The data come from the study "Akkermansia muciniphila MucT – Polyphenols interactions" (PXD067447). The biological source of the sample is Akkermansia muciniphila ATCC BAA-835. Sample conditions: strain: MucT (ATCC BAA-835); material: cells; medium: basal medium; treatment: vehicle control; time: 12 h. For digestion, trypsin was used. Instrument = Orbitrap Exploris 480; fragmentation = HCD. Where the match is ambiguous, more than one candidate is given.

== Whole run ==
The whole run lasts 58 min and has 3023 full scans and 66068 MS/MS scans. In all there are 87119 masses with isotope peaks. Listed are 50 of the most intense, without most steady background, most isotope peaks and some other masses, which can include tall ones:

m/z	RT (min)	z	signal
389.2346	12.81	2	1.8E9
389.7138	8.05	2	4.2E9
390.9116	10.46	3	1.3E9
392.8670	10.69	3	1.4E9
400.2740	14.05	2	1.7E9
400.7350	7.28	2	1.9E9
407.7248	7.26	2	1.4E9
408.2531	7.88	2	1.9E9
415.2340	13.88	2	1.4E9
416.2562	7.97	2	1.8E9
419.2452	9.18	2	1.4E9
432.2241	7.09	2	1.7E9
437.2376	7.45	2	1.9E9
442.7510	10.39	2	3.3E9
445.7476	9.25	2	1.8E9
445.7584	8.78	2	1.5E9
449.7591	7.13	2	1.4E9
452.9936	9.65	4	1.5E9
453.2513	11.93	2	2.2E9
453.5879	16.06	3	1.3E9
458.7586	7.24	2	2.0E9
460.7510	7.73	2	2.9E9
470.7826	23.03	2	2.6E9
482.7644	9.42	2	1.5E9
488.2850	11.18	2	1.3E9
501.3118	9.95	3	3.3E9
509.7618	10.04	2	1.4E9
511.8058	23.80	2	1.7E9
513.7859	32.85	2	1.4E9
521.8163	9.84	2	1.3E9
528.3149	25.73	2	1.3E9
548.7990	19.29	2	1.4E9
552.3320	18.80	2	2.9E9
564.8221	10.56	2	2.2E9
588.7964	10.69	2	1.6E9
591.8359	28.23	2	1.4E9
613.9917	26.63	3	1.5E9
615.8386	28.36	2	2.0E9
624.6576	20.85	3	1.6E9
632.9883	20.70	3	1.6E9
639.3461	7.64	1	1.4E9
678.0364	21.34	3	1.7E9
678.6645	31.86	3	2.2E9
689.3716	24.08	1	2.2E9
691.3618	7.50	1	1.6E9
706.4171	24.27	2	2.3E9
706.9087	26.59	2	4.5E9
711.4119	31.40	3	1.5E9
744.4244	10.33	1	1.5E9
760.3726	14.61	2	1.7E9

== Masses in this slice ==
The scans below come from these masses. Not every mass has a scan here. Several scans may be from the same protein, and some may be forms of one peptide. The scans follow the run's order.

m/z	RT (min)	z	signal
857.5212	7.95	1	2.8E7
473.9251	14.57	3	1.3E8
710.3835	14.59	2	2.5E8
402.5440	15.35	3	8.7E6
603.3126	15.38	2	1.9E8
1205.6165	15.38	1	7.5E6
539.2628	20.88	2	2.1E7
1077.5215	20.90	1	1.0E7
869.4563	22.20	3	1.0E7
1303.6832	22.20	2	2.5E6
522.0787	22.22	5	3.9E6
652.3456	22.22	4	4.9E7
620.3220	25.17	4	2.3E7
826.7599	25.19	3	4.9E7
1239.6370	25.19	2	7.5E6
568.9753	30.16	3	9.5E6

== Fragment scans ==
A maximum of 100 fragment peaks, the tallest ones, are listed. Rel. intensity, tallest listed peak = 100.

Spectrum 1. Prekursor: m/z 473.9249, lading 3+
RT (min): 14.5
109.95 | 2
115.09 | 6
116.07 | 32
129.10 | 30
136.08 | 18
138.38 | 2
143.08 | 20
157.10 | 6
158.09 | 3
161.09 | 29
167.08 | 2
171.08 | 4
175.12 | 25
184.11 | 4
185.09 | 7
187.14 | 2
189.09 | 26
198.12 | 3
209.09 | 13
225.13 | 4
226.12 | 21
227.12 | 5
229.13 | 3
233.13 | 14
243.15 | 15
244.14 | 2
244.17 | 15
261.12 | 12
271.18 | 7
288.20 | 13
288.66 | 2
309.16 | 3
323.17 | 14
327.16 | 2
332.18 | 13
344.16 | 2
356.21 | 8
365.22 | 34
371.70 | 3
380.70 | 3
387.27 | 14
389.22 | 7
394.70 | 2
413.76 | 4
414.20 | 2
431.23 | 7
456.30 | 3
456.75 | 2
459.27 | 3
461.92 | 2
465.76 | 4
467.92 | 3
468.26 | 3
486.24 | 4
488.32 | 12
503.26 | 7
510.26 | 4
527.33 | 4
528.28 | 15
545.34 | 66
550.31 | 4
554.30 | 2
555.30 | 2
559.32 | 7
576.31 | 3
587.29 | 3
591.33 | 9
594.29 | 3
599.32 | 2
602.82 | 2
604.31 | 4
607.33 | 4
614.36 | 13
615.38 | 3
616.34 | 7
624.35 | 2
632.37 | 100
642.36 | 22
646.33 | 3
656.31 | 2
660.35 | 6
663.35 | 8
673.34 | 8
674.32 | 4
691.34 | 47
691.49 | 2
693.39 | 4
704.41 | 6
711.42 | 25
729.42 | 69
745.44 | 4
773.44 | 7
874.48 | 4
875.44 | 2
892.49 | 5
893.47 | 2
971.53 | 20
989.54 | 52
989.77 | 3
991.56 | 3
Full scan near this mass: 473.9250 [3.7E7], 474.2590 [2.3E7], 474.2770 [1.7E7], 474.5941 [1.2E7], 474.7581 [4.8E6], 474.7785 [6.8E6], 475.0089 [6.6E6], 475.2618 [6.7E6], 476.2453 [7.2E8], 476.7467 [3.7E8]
Possible peptides:
1. STNKPYPSGTVLR | 99%
Source protein: Uncharacterized protein (Amuc_0338, B2UMX1)
Peak annotations: {"136.08": "immonium Y", "157.10": "internal PS-CO", "158.09": "y1-NH3", "161.09": "a2", "167.08": "internal PS-H2O", "171.08": "b2-H2O", "175.12": "y1", "185.09": "internal PS", "189.09": "b2", "233.13": "internal PY-CO", "243.15": "internal NK", "261.12": "internal PY", "271.18": "y2-NH3", "288.20": "y2", "356.21": "y7-H2O++", "365.22": "y7++", "387.27": "y3", "389.22": "internal KPY", "394.70": "b7++", "414.20": "b4-NH3", "431.23": "b4", "467.92": "parent-H2O+++", "468.26": "parent-H2O+++ isotope", "488.32": "y4", "503.26": "internal NKPY", "510.26": "b5-H2O", "527.33": "y5-H2O", "528.28": "b5", "545.34": "y5", "550.31": "y10-H2O++", "559.32": "y10++", "607.33": "y11-H2O++", "614.36": "y6-H2O", "616.34": "y11++", "632.37": "y6", "663.35": "a6", "691.34": "b6", "711.42": "y7-H2O", "729.42": "y7", "874.48": "y8-H2O", "892.49": "y8", "971.53": "y9-H2O", "989.54": "y9"}

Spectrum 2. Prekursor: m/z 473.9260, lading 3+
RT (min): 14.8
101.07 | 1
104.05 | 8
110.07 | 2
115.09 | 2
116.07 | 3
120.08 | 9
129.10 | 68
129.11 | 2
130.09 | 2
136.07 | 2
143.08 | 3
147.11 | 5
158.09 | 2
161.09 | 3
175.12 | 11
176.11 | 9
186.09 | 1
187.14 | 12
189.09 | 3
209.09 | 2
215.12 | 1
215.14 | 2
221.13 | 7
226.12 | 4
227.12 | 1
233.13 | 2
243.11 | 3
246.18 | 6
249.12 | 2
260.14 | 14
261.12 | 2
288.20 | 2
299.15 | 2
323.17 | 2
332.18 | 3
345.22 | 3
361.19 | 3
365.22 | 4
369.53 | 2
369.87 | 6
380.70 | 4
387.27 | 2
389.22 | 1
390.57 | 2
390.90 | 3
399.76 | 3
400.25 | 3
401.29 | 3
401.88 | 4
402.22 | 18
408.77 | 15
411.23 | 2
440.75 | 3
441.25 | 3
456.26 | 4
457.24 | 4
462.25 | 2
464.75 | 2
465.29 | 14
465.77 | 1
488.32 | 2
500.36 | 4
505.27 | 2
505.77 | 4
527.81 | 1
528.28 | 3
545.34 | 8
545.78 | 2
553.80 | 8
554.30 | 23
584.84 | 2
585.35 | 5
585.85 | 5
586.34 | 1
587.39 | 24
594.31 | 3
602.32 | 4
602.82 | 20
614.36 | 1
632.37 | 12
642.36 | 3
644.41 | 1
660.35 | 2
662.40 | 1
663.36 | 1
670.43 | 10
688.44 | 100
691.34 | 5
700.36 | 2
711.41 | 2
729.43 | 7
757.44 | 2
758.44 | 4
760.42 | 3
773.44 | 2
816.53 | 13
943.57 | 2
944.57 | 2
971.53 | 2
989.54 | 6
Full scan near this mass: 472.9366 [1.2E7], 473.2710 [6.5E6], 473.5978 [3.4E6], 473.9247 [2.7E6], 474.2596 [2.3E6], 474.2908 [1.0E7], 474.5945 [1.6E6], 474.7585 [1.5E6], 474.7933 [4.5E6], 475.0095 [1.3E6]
The same precursor as scan 1 and at about the same time. Recurring here: scan 1's y2, y3, y4, y5, y6, y7, y7++ and y9.
Possible peptides:
1. STNKPYPSGTVLR | 90%
Source protein: Uncharacterized protein (Amuc_0338, B2UMX1)
Peak annotations: {"129.11": "immonium R", "136.07": "immonium Y", "158.09": "y1-NH3", "161.09": "a2", "175.12": "y1", "189.09": "b2", "288.20": "y2", "365.22": "y7++", "387.27": "y3", "411.23": "y11+++", "488.32": "y4", "528.28": "b5", "545.34": "y5", "614.36": "y6-H2O", "632.37": "y6", "691.34": "b6", "711.41": "y7-H2O", "729.43": "y7", "971.53": "y9-H2O", "989.54": "y9"}
Likely also present: MKTSVLIR, 2+, precursor 474.29. Ions: b2 260.14, b3 361.19, y3 401.29, y4 500.36, y5 587.39, y6 688.44, y7 816.53

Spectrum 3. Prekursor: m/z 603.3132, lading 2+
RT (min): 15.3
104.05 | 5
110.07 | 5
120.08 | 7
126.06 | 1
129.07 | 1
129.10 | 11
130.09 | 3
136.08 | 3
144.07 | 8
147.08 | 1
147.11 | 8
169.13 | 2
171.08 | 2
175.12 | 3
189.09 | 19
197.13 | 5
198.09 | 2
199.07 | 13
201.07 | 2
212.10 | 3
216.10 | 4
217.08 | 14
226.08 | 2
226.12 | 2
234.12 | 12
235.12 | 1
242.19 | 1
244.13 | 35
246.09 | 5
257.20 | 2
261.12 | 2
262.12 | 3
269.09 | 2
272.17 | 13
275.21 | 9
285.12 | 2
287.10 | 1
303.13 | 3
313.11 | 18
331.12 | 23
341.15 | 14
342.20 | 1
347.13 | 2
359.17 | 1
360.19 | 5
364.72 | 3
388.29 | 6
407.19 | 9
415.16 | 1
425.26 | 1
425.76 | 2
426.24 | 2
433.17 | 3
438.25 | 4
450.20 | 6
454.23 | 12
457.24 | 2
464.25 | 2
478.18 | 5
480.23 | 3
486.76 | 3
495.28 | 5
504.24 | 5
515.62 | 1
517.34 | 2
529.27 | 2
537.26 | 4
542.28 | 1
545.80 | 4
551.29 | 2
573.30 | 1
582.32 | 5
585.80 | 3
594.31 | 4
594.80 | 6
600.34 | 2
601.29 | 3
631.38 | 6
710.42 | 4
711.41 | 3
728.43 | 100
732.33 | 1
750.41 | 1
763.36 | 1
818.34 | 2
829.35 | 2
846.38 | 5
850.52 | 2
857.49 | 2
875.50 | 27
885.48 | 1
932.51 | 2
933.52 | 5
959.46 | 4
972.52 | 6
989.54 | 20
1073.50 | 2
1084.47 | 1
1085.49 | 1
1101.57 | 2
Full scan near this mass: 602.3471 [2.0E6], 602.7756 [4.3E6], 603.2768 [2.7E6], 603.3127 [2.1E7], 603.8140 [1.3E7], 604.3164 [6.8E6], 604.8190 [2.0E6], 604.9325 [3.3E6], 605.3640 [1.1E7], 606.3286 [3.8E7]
Possible peptides:
1. DTNFPNEIKK | 99%
Source protein: Uncharacterized protein (Amuc_0338, B2UMX1)
Peak annotations: {"120.08": "immonium F", "129.10": "y1-H2O", "130.09": "y1-NH3", "147.11": "y1", "189.09": "a2", "198.09": "internal TN-H2O", "199.07": "b2-H2O", "212.10": "internal PN", "216.10": "internal TN", "217.08": "b2", "234.12": "internal NF-CO", "242.19": "internal IK", "257.20": "y2-H2O", "262.12": "internal NF", "275.21": "y2", "303.13": "a3", "313.11": "b3-H2O", "331.12": "b3", "341.15": "internal PNE", "359.17": "internal NFP", "364.72": "y6++", "388.29": "y3", "438.25": "y7++", "454.23": "internal PNEI", "486.76": "y8-NH3++", "495.28": "y8++", "517.34": "y4", "545.80": "y9++", "582.32": "internal PNEIK", "594.31": "parent-H2O++", "594.80": "parent-NH3++", "631.38": "y5", "710.42": "y6-H2O", "711.41": "y6-NH3", "728.43": "y6", "818.34": "b7", "857.49": "y7-H2O", "875.50": "y7", "972.52": "y8-NH3", "989.54": "y8"}

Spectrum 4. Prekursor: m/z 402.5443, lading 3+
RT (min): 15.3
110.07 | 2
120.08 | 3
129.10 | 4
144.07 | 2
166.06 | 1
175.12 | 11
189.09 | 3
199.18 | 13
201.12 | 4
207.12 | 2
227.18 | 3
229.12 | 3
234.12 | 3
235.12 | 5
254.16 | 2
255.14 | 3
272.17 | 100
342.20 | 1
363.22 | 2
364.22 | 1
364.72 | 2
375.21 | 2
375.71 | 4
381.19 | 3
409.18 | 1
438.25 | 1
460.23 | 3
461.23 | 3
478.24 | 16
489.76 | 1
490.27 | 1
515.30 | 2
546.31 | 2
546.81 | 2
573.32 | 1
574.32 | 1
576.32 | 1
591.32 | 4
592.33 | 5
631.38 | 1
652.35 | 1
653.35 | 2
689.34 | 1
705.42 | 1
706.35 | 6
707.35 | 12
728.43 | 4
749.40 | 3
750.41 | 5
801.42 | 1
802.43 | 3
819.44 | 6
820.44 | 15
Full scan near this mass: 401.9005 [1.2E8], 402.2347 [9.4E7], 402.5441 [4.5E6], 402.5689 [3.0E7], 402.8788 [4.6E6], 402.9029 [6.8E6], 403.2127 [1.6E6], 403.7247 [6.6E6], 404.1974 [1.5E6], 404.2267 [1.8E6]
The same neutral mass as scan 3, at another charge and at about the same time. Recurring here: scan 3's y5, y6, y6++ and y7++.
Possible peptides:
1. DTNFPNEIKK | 90%
Source protein: Uncharacterized protein (Amuc_0338, B2UMX1)
Peak annotations: {"120.08": "immonium F", "129.10": "y1-H2O", "189.09": "a2", "364.72": "y6++", "438.25": "y7++", "631.38": "y5", "728.43": "y6"}
Likely also present: ILDLPHKDPR, 3+, precursor 401.90. Ions: y1 175.12, b2 227.18, y2 272.17, b3 342.20, y4 515.30, y5 652.35, y6 749.40

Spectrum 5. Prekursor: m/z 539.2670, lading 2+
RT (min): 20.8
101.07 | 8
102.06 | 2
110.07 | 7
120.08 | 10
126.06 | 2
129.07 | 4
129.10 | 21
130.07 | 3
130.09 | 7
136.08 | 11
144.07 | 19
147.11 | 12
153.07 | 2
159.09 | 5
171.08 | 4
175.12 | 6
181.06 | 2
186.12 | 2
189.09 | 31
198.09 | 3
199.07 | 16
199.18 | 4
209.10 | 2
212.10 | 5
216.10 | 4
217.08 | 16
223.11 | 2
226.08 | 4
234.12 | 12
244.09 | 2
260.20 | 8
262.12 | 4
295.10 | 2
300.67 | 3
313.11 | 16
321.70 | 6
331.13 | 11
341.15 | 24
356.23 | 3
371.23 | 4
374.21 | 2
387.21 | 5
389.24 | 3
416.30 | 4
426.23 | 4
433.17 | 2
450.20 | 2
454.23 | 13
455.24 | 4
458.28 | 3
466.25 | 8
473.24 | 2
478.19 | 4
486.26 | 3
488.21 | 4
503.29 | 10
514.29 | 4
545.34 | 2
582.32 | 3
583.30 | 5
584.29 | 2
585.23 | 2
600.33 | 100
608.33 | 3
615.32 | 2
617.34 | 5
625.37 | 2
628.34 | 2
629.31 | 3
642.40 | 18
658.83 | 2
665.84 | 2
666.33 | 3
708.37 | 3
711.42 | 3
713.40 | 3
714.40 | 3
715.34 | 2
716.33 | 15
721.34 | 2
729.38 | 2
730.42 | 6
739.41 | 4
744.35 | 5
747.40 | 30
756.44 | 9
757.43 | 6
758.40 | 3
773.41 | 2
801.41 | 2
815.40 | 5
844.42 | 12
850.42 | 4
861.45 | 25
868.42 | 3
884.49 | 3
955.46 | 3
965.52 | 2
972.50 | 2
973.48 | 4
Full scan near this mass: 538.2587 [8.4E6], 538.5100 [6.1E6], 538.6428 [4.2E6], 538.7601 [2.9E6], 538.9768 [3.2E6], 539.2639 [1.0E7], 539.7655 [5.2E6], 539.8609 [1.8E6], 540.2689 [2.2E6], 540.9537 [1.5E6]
Against scan 4, this peptide measures about 128.09 Da lighter. Moved by the same mass, divided by the ion's charge: scan 4's y5 to 503.29 (y4 here), y6 to 600.33 (y5 here), y6++ to 300.67 (y5++ here), y7++ to 374.21 (y6++ here).
Possible peptides:
1. DTNFPNEIK | 99%
Source protein: Uncharacterized protein (Amuc_0338, B2UMX1)
Peak annotations: {"102.06": "immonium E", "120.08": "immonium F", "129.10": "y1-H2O", "130.09": "y1-NH3", "147.11": "y1", "189.09": "a2", "198.09": "internal TN-H2O", "199.07": "b2-H2O", "212.10": "internal PN", "216.10": "internal TN", "217.08": "b2", "226.08": "internal NE-H2O", "234.12": "internal NF-CO", "244.09": "internal NE", "260.20": "y2", "262.12": "internal NF", "300.67": "y5++", "313.11": "b3-H2O", "331.13": "b3", "341.15": "internal PNE", "371.23": "y3-H2O", "374.21": "y6++", "389.24": "y3", "450.20": "a4", "454.23": "internal PNEI", "473.24": "y8-NH3++", "478.19": "b4", "486.26": "y4-NH3", "488.21": "internal FPNE", "503.29": "y4", "582.32": "y5-H2O", "583.30": "y5-NH3", "600.33": "y5", "747.40": "y6", "844.42": "y7-NH3", "861.45": "y7"}
Likely also present: KVQFNLQNPELRK, 3+, precursor 538.64. Ions: b3 356.23, y3 416.30, y4 545.34, b5 617.34, y5 642.40, b6 730.42, y6 756.44, y7 884.49

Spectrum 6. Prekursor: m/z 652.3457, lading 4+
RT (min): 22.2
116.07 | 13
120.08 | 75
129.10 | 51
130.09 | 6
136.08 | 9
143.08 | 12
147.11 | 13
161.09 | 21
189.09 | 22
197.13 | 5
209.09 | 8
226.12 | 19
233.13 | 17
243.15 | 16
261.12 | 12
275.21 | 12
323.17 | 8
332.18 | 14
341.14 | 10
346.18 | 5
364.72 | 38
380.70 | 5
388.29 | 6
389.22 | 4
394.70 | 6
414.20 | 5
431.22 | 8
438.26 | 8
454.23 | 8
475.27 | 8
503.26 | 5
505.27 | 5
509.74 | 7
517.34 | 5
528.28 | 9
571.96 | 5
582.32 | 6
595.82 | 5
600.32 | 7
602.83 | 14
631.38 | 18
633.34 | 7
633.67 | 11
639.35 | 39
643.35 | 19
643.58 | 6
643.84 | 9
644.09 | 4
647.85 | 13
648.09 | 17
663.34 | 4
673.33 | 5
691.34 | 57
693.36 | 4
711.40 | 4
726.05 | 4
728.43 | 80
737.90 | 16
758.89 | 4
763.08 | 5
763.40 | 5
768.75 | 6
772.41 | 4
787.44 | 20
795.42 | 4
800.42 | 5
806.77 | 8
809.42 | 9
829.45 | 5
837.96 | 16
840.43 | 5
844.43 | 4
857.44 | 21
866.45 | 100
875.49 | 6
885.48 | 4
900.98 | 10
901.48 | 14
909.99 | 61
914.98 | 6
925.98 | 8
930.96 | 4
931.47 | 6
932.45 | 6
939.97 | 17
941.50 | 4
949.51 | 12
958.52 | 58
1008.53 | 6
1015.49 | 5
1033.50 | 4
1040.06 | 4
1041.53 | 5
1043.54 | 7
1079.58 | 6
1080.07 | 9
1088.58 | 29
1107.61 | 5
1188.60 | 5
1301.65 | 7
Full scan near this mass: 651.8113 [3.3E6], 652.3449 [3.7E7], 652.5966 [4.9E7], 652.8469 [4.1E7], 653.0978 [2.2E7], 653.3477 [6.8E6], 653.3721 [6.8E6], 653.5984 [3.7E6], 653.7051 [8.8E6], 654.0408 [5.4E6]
Relative to scan 2, this peptide measures about 1186.60 Da heavier. The peaks in common include scan 2's b2, b5 and b6. Shifted by that mass, divided by the ion's charge: that scan's y7++ to 958.52 (y17++ here), y11+++ to 806.77 (y21+++ here).
Possible peptides:
1. STNKPYPSGTVLRDTNFPNEIKK | 99%
Source protein: Uncharacterized protein (Amuc_0338, B2UMX1)
Peak annotations: {"120.08": "immonium F", "129.10": "y1-H2O", "130.09": "y1-NH3", "136.08": "immonium Y", "147.11": "y1", "161.09": "a2", "189.09": "b2", "233.13": "internal PY-CO", "243.15": "internal NK", "261.12": "internal PY", "275.21": "y2", "341.14": "internal PNE", "346.18": "b6++", "364.72": "y6++", "388.29": "y3", "389.22": "internal KPY", "394.70": "b7++", "414.20": "b4-NH3", "431.22": "b4", "438.26": "y7++", "454.23": "internal PNEI", "503.26": "internal NKPY", "517.34": "y4", "528.28": "b5", "582.32": "internal PNEIK", "631.38": "y5", "639.35": "y17+++", "647.85": "parent-H2O++++", "648.09": "parent-NH3++++", "663.34": "a6", "673.33": "b6-H2O", "691.34": "b6", "711.40": "y6-NH3", "726.05": "y19+++", "728.43": "y6", "737.90": "y12++", "758.89": "b14++", "768.75": "y20+++", "787.44": "y13++", "800.42": "b15-H2O++", "806.77": "y21+++", "809.42": "b15++", "829.45": "y14-NH3++", "837.96": "y14++", "857.44": "b16-H2O++", "875.49": "y7", "900.98": "y16-H2O++", "901.48": "y16-NH3++", "909.99": "y16++", "930.96": "b17-H2O++", "931.47": "b17-NH3++", "932.45": "b9", "939.97": "b17++", "949.51": "y17-H2O++", "958.52": "y17++", "1015.49": "b10-H2O", "1033.50": "b10", "1040.06": "y18++", "1080.07": "y19-NH3++", "1088.58": "y19++", "1188.60": "y10-NH3"}

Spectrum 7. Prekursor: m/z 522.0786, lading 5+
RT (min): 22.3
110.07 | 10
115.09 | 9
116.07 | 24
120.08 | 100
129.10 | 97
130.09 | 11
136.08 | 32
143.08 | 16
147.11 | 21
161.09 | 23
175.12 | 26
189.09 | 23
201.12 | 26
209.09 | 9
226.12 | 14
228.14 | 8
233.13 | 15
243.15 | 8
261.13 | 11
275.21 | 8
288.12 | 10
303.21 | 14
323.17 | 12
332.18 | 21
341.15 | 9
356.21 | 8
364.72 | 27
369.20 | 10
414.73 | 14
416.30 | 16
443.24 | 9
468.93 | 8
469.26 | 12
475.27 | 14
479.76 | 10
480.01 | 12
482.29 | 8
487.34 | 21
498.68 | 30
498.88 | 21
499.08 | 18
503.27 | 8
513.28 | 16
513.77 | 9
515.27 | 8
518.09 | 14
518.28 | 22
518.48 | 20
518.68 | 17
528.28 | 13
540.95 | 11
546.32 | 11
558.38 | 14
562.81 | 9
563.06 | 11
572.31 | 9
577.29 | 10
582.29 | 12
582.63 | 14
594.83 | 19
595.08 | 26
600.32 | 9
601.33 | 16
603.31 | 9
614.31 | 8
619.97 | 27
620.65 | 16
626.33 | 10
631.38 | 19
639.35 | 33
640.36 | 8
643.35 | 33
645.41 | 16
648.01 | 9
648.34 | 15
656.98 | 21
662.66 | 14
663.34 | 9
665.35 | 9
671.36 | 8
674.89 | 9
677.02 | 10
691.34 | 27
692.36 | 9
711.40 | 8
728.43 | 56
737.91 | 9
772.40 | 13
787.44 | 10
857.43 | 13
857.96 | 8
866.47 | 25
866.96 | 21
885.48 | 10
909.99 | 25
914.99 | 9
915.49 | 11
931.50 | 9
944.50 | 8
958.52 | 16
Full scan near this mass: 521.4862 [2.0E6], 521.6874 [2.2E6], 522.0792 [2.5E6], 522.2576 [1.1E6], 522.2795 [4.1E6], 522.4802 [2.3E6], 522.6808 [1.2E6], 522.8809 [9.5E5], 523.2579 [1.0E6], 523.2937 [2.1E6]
Same neutral mass as scan 6, at another charge and at about the same time. Shared peaks include that scan's y5, y6, y6++, y12++, y13++, y16++, y17++ and y17+++.
Possible peptides:
1. STNKPYPSGTVLRDTNFPNEIKK | 99%
Source protein: Uncharacterized protein (Amuc_0338, B2UMX1)
Peak annotations: {"120.08": "immonium F", "129.10": "y1-H2O", "130.09": "y1-NH3", "136.08": "immonium Y", "147.11": "y1", "161.09": "a2", "189.09": "b2", "275.21": "y2", "341.15": "internal PNE", "356.21": "y6-NH3++", "364.72": "y6++", "518.48": "parent-H2O^5", "518.68": "parent-H2O^5 isotope", "528.28": "b5", "603.31": "y10++", "631.38": "y5", "639.35": "y17+++", "663.34": "a6", "691.34": "b6", "711.40": "y6-NH3", "728.43": "y6", "737.91": "y12++", "787.44": "y13++", "857.43": "b8-H2O", "857.96": "y15-NH3++", "866.47": "y15++", "909.99": "y16++", "958.52": "y17++"}

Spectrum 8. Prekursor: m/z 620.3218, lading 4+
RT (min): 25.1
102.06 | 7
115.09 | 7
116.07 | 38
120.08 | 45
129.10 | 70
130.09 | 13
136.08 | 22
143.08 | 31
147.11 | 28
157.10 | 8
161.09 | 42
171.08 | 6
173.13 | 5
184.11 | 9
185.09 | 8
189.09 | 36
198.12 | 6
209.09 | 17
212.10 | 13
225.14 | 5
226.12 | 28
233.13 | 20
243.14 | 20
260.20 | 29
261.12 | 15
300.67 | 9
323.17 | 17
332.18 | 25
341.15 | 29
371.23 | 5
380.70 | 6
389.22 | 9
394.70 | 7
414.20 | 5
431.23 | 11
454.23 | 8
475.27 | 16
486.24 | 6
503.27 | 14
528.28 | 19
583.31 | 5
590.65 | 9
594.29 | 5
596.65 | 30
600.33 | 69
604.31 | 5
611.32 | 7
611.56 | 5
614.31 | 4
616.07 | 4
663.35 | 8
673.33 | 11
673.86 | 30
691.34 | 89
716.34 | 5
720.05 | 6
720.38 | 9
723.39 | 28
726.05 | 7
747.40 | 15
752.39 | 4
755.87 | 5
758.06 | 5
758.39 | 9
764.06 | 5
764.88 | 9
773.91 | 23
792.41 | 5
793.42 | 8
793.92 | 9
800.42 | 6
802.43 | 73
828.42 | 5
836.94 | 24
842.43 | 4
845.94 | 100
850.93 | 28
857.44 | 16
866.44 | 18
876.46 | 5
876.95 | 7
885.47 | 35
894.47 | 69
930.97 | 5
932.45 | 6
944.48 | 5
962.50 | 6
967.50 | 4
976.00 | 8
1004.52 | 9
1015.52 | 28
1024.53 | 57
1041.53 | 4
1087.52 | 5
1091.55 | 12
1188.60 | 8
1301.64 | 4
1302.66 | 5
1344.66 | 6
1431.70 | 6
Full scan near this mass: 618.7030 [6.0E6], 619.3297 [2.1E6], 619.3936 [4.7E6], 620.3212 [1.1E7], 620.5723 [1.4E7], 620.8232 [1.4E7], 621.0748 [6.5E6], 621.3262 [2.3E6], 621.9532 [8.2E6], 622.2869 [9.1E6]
Against scan 6, this peptide measures about 128.10 Da lighter. Recurring here: that scan's b2, b4, b5, b6, b7++, b9 and y1. Moved by the same mass, divided by the ion's charge: that scan's y3 to 260.20 (y2 here), y6 to 600.33 (y5 here), y6++ to 300.67 (y5++ here), y7 to 747.40 (y6 here), y12++ to 673.86 (y11++ here).
Possible peptides:
1. STNKPYPSGTVLRDTNFPNEIK | 99%
Source protein: Uncharacterized protein (Amuc_0338, B2UMX1)
Peak annotations: {"102.06": "immonium E", "120.08": "immonium F", "129.10": "y1-H2O", "130.09": "y1-NH3", "136.08": "immonium Y", "147.11": "y1", "157.10": "internal PS-CO", "161.09": "a2", "171.08": "b2-H2O", "184.11": "internal PN-CO", "185.09": "internal PS", "189.09": "b2", "212.10": "internal PN", "233.13": "internal PY-CO", "243.14": "internal NK", "260.20": "y2", "261.12": "internal PY", "300.67": "y5++", "341.15": "internal PNE", "371.23": "y3-H2O", "389.22": "internal KPY", "394.70": "b7++", "414.20": "b4-NH3", "431.23": "b4", "454.23": "internal PNEI", "528.28": "b5", "583.31": "y5-NH3", "596.65": "y16+++", "600.33": "y5", "616.07": "parent-NH3++++", "663.35": "a6", "673.33": "b6-H2O", "673.86": "y11++", "691.34": "b6", "723.39": "y12++", "726.05": "y19+++", "747.40": "y6", "764.06": "y20+++", "773.91": "y13++", "793.42": "y14-H2O++", "793.92": "y14-NH3++", "800.42": "b15-H2O++", "802.43": "y14++", "836.94": "y15-H2O++", "845.94": "y15++", "857.44": "b16-H2O++", "866.44": "b16++", "885.47": "y16-H2O++", "894.47": "y16++", "930.97": "b17-H2O++", "932.45": "b9", "944.48": "y8-H2O", "962.50": "y8", "976.00": "y17++", "1015.52": "y18-H2O++", "1024.53": "y18++"}

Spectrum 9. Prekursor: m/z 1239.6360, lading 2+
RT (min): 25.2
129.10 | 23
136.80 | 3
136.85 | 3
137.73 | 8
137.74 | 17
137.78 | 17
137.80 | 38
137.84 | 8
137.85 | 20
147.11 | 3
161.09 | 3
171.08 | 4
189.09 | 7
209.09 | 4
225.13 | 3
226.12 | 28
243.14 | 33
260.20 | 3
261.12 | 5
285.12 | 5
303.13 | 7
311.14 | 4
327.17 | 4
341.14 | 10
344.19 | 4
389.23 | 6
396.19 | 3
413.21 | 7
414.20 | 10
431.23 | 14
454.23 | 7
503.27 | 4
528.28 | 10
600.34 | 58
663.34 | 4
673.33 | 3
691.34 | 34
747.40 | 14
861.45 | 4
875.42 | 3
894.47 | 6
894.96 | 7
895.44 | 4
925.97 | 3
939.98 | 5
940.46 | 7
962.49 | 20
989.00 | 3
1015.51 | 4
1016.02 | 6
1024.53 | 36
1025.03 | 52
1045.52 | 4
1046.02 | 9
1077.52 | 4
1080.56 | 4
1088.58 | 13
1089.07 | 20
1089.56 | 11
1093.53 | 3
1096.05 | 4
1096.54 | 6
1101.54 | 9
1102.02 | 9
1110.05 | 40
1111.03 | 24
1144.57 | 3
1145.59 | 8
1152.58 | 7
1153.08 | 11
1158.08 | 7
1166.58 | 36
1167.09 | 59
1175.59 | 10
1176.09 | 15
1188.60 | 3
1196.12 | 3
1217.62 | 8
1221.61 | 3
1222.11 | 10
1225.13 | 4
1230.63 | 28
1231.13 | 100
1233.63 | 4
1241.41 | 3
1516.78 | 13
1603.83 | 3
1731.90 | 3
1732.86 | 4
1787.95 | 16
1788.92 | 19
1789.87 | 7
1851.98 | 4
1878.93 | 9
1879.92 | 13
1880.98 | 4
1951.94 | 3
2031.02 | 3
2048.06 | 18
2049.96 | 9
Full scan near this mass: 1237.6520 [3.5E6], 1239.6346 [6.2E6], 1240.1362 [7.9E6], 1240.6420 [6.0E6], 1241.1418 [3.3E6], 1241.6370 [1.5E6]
The same neutral mass as scan 8, in a different charge state and at about the same time. Recurring here: that scan's b6, y1, y2, y5, y6, y8, y16++ and y18++.
Possible peptides:
1. STNKPYPSGTVLRDTNFPNEIK | 99%
Source protein: Uncharacterized protein (Amuc_0338, B2UMX1)
Peak annotations: {"129.10": "y1-H2O", "147.11": "y1", "161.09": "a2", "171.08": "b2-H2O", "189.09": "b2", "243.14": "internal NK", "260.20": "y2", "261.12": "internal PY", "285.12": "b3-H2O", "303.13": "b3", "341.14": "internal PNE", "344.19": "internal TNK", "413.21": "b4-H2O", "414.20": "b4-NH3", "431.23": "b4", "454.23": "internal PNEI", "528.28": "b5", "600.34": "y5", "663.34": "a6", "673.33": "b6-H2O", "691.34": "b6", "747.40": "y6", "861.45": "y7", "875.42": "b8", "894.47": "y16++", "939.98": "b17++", "962.49": "y8", "1015.51": "y18-H2O++", "1016.02": "y18-NH3++", "1024.53": "y18++", "1025.03": "y18++ isotope", "1045.52": "b19++", "1046.02": "b19++ isotope", "1077.52": "y9", "1088.58": "y19++", "1101.54": "b20-NH3++", "1110.05": "b20++", "1145.59": "y20++", "1158.08": "b21-NH3++", "1166.58": "b21++", "1167.09": "b21++ isotope", "1196.12": "y21++", "1230.63": "parent-H2O++", "1231.13": "parent-NH3++", "1233.63": "y10", "1516.78": "b14", "1603.83": "y14", "1787.95": "y16", "1878.93": "b17", "2031.02": "y18-NH3", "2048.06": "y18"}

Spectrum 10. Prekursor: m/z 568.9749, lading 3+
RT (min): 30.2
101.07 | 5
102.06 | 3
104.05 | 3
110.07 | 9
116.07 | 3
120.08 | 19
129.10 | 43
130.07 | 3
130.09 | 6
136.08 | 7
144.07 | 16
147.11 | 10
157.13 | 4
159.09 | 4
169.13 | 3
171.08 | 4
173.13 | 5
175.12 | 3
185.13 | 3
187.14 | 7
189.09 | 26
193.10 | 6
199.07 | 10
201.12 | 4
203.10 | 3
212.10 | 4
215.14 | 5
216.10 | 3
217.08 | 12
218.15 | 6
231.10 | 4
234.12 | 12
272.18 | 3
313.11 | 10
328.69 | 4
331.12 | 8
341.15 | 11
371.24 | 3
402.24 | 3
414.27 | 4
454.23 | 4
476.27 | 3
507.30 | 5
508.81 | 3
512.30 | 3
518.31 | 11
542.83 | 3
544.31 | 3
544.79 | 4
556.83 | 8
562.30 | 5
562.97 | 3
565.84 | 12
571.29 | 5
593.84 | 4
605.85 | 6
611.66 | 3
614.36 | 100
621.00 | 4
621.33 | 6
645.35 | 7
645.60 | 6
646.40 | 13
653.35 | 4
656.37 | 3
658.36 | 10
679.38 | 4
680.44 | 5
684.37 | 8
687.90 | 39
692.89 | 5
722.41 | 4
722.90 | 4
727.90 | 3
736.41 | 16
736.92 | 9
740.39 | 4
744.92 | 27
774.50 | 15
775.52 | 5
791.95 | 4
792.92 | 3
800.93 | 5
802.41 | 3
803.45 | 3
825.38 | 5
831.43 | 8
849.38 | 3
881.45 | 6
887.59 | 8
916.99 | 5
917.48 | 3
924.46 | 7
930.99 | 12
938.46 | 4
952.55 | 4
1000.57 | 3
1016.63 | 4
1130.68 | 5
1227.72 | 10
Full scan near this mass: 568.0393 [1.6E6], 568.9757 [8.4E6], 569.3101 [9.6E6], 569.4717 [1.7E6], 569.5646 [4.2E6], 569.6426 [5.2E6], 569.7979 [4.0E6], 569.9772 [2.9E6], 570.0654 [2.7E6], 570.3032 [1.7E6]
Against scan 3, the neutral mass is about 499.29 Da heavier. Recurring here: that scan's b2 and b3. Shifted by that mass: that scan's y1 to 646.40 (y5 here), y2 to 774.50 (y6 here), y3 to 887.59 (y7 here), y4 to 1016.63 (y8 here), y5 to 1130.68 (y9 here).
Possible peptides:
1. DTNFPNEIKKFRVP | 99%
Source protein: Uncharacterized protein (Amuc_0338, B2UMX1)
Peak annotations: {"102.06": "immonium E", "116.07": "y1", "120.08": "immonium F", "189.09": "a2", "199.07": "b2-H2O", "212.10": "internal PN", "215.14": "y2", "216.10": "internal TN", "217.08": "b2", "313.11": "b3-H2O", "331.12": "b3", "341.15": "internal PNE", "371.24": "y3", "454.23": "internal PNEI", "508.81": "y8++", "518.31": "y4", "556.83": "y9-H2O++", "562.97": "parent-H2O+++", "565.84": "y9++", "605.85": "y10-NH3++", "614.36": "y10++", "646.40": "y5", "679.38": "y11-NH3++", "687.90": "y11++", "736.41": "y12-NH3++", "744.92": "y12++", "774.50": "y6", "887.59": "y7", "1016.63": "y8", "1130.68": "y9", "1227.72": "y10"}

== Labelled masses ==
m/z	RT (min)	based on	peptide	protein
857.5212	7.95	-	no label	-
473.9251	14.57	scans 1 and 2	STNKPYPSGTVLR	Uncharacterized protein (B2UMX1)
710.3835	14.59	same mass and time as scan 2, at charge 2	STNKPYPSGTVLR	Uncharacterized protein (B2UMX1)
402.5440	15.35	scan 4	DTNFPNEIKK	Uncharacterized protein (B2UMX1)
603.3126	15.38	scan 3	DTNFPNEIKK	Uncharacterized protein (B2UMX1)
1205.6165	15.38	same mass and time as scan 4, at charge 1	DTNFPNEIKK	Uncharacterized protein (B2UMX1)
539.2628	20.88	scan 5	DTNFPNEIK	Uncharacterized protein (B2UMX1)
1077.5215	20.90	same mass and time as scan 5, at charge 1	DTNFPNEIK	Uncharacterized protein (B2UMX1)
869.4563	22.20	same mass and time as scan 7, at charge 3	STNKPYPSGTVLRDTNFPNEIKK	Uncharacterized protein (B2UMX1)
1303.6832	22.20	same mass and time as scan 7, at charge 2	STNKPYPSGTVLRDTNFPNEIKK	Uncharacterized protein (B2UMX1)
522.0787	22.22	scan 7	STNKPYPSGTVLRDTNFPNEIKK	Uncharacterized protein (B2UMX1)
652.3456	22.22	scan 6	STNKPYPSGTVLRDTNFPNEIKK	Uncharacterized protein (B2UMX1)
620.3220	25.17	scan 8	STNKPYPSGTVLRDTNFPNEIK	Uncharacterized protein (B2UMX1)
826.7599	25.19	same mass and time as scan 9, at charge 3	STNKPYPSGTVLRDTNFPNEIK	Uncharacterized protein (B2UMX1)
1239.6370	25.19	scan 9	STNKPYPSGTVLRDTNFPNEIK	Uncharacterized protein (B2UMX1)
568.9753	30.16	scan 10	DTNFPNEIKKFRVP	Uncharacterized protein (B2UMX1)

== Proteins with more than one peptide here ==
- Scans 1, 2, 3, 4, 5, 6, 7, 8, 9 and 10: 6 peptides of Uncharacterized protein (Amuc_0338, B2UMX1). These scans cover residues 172-198 of its 198 residues.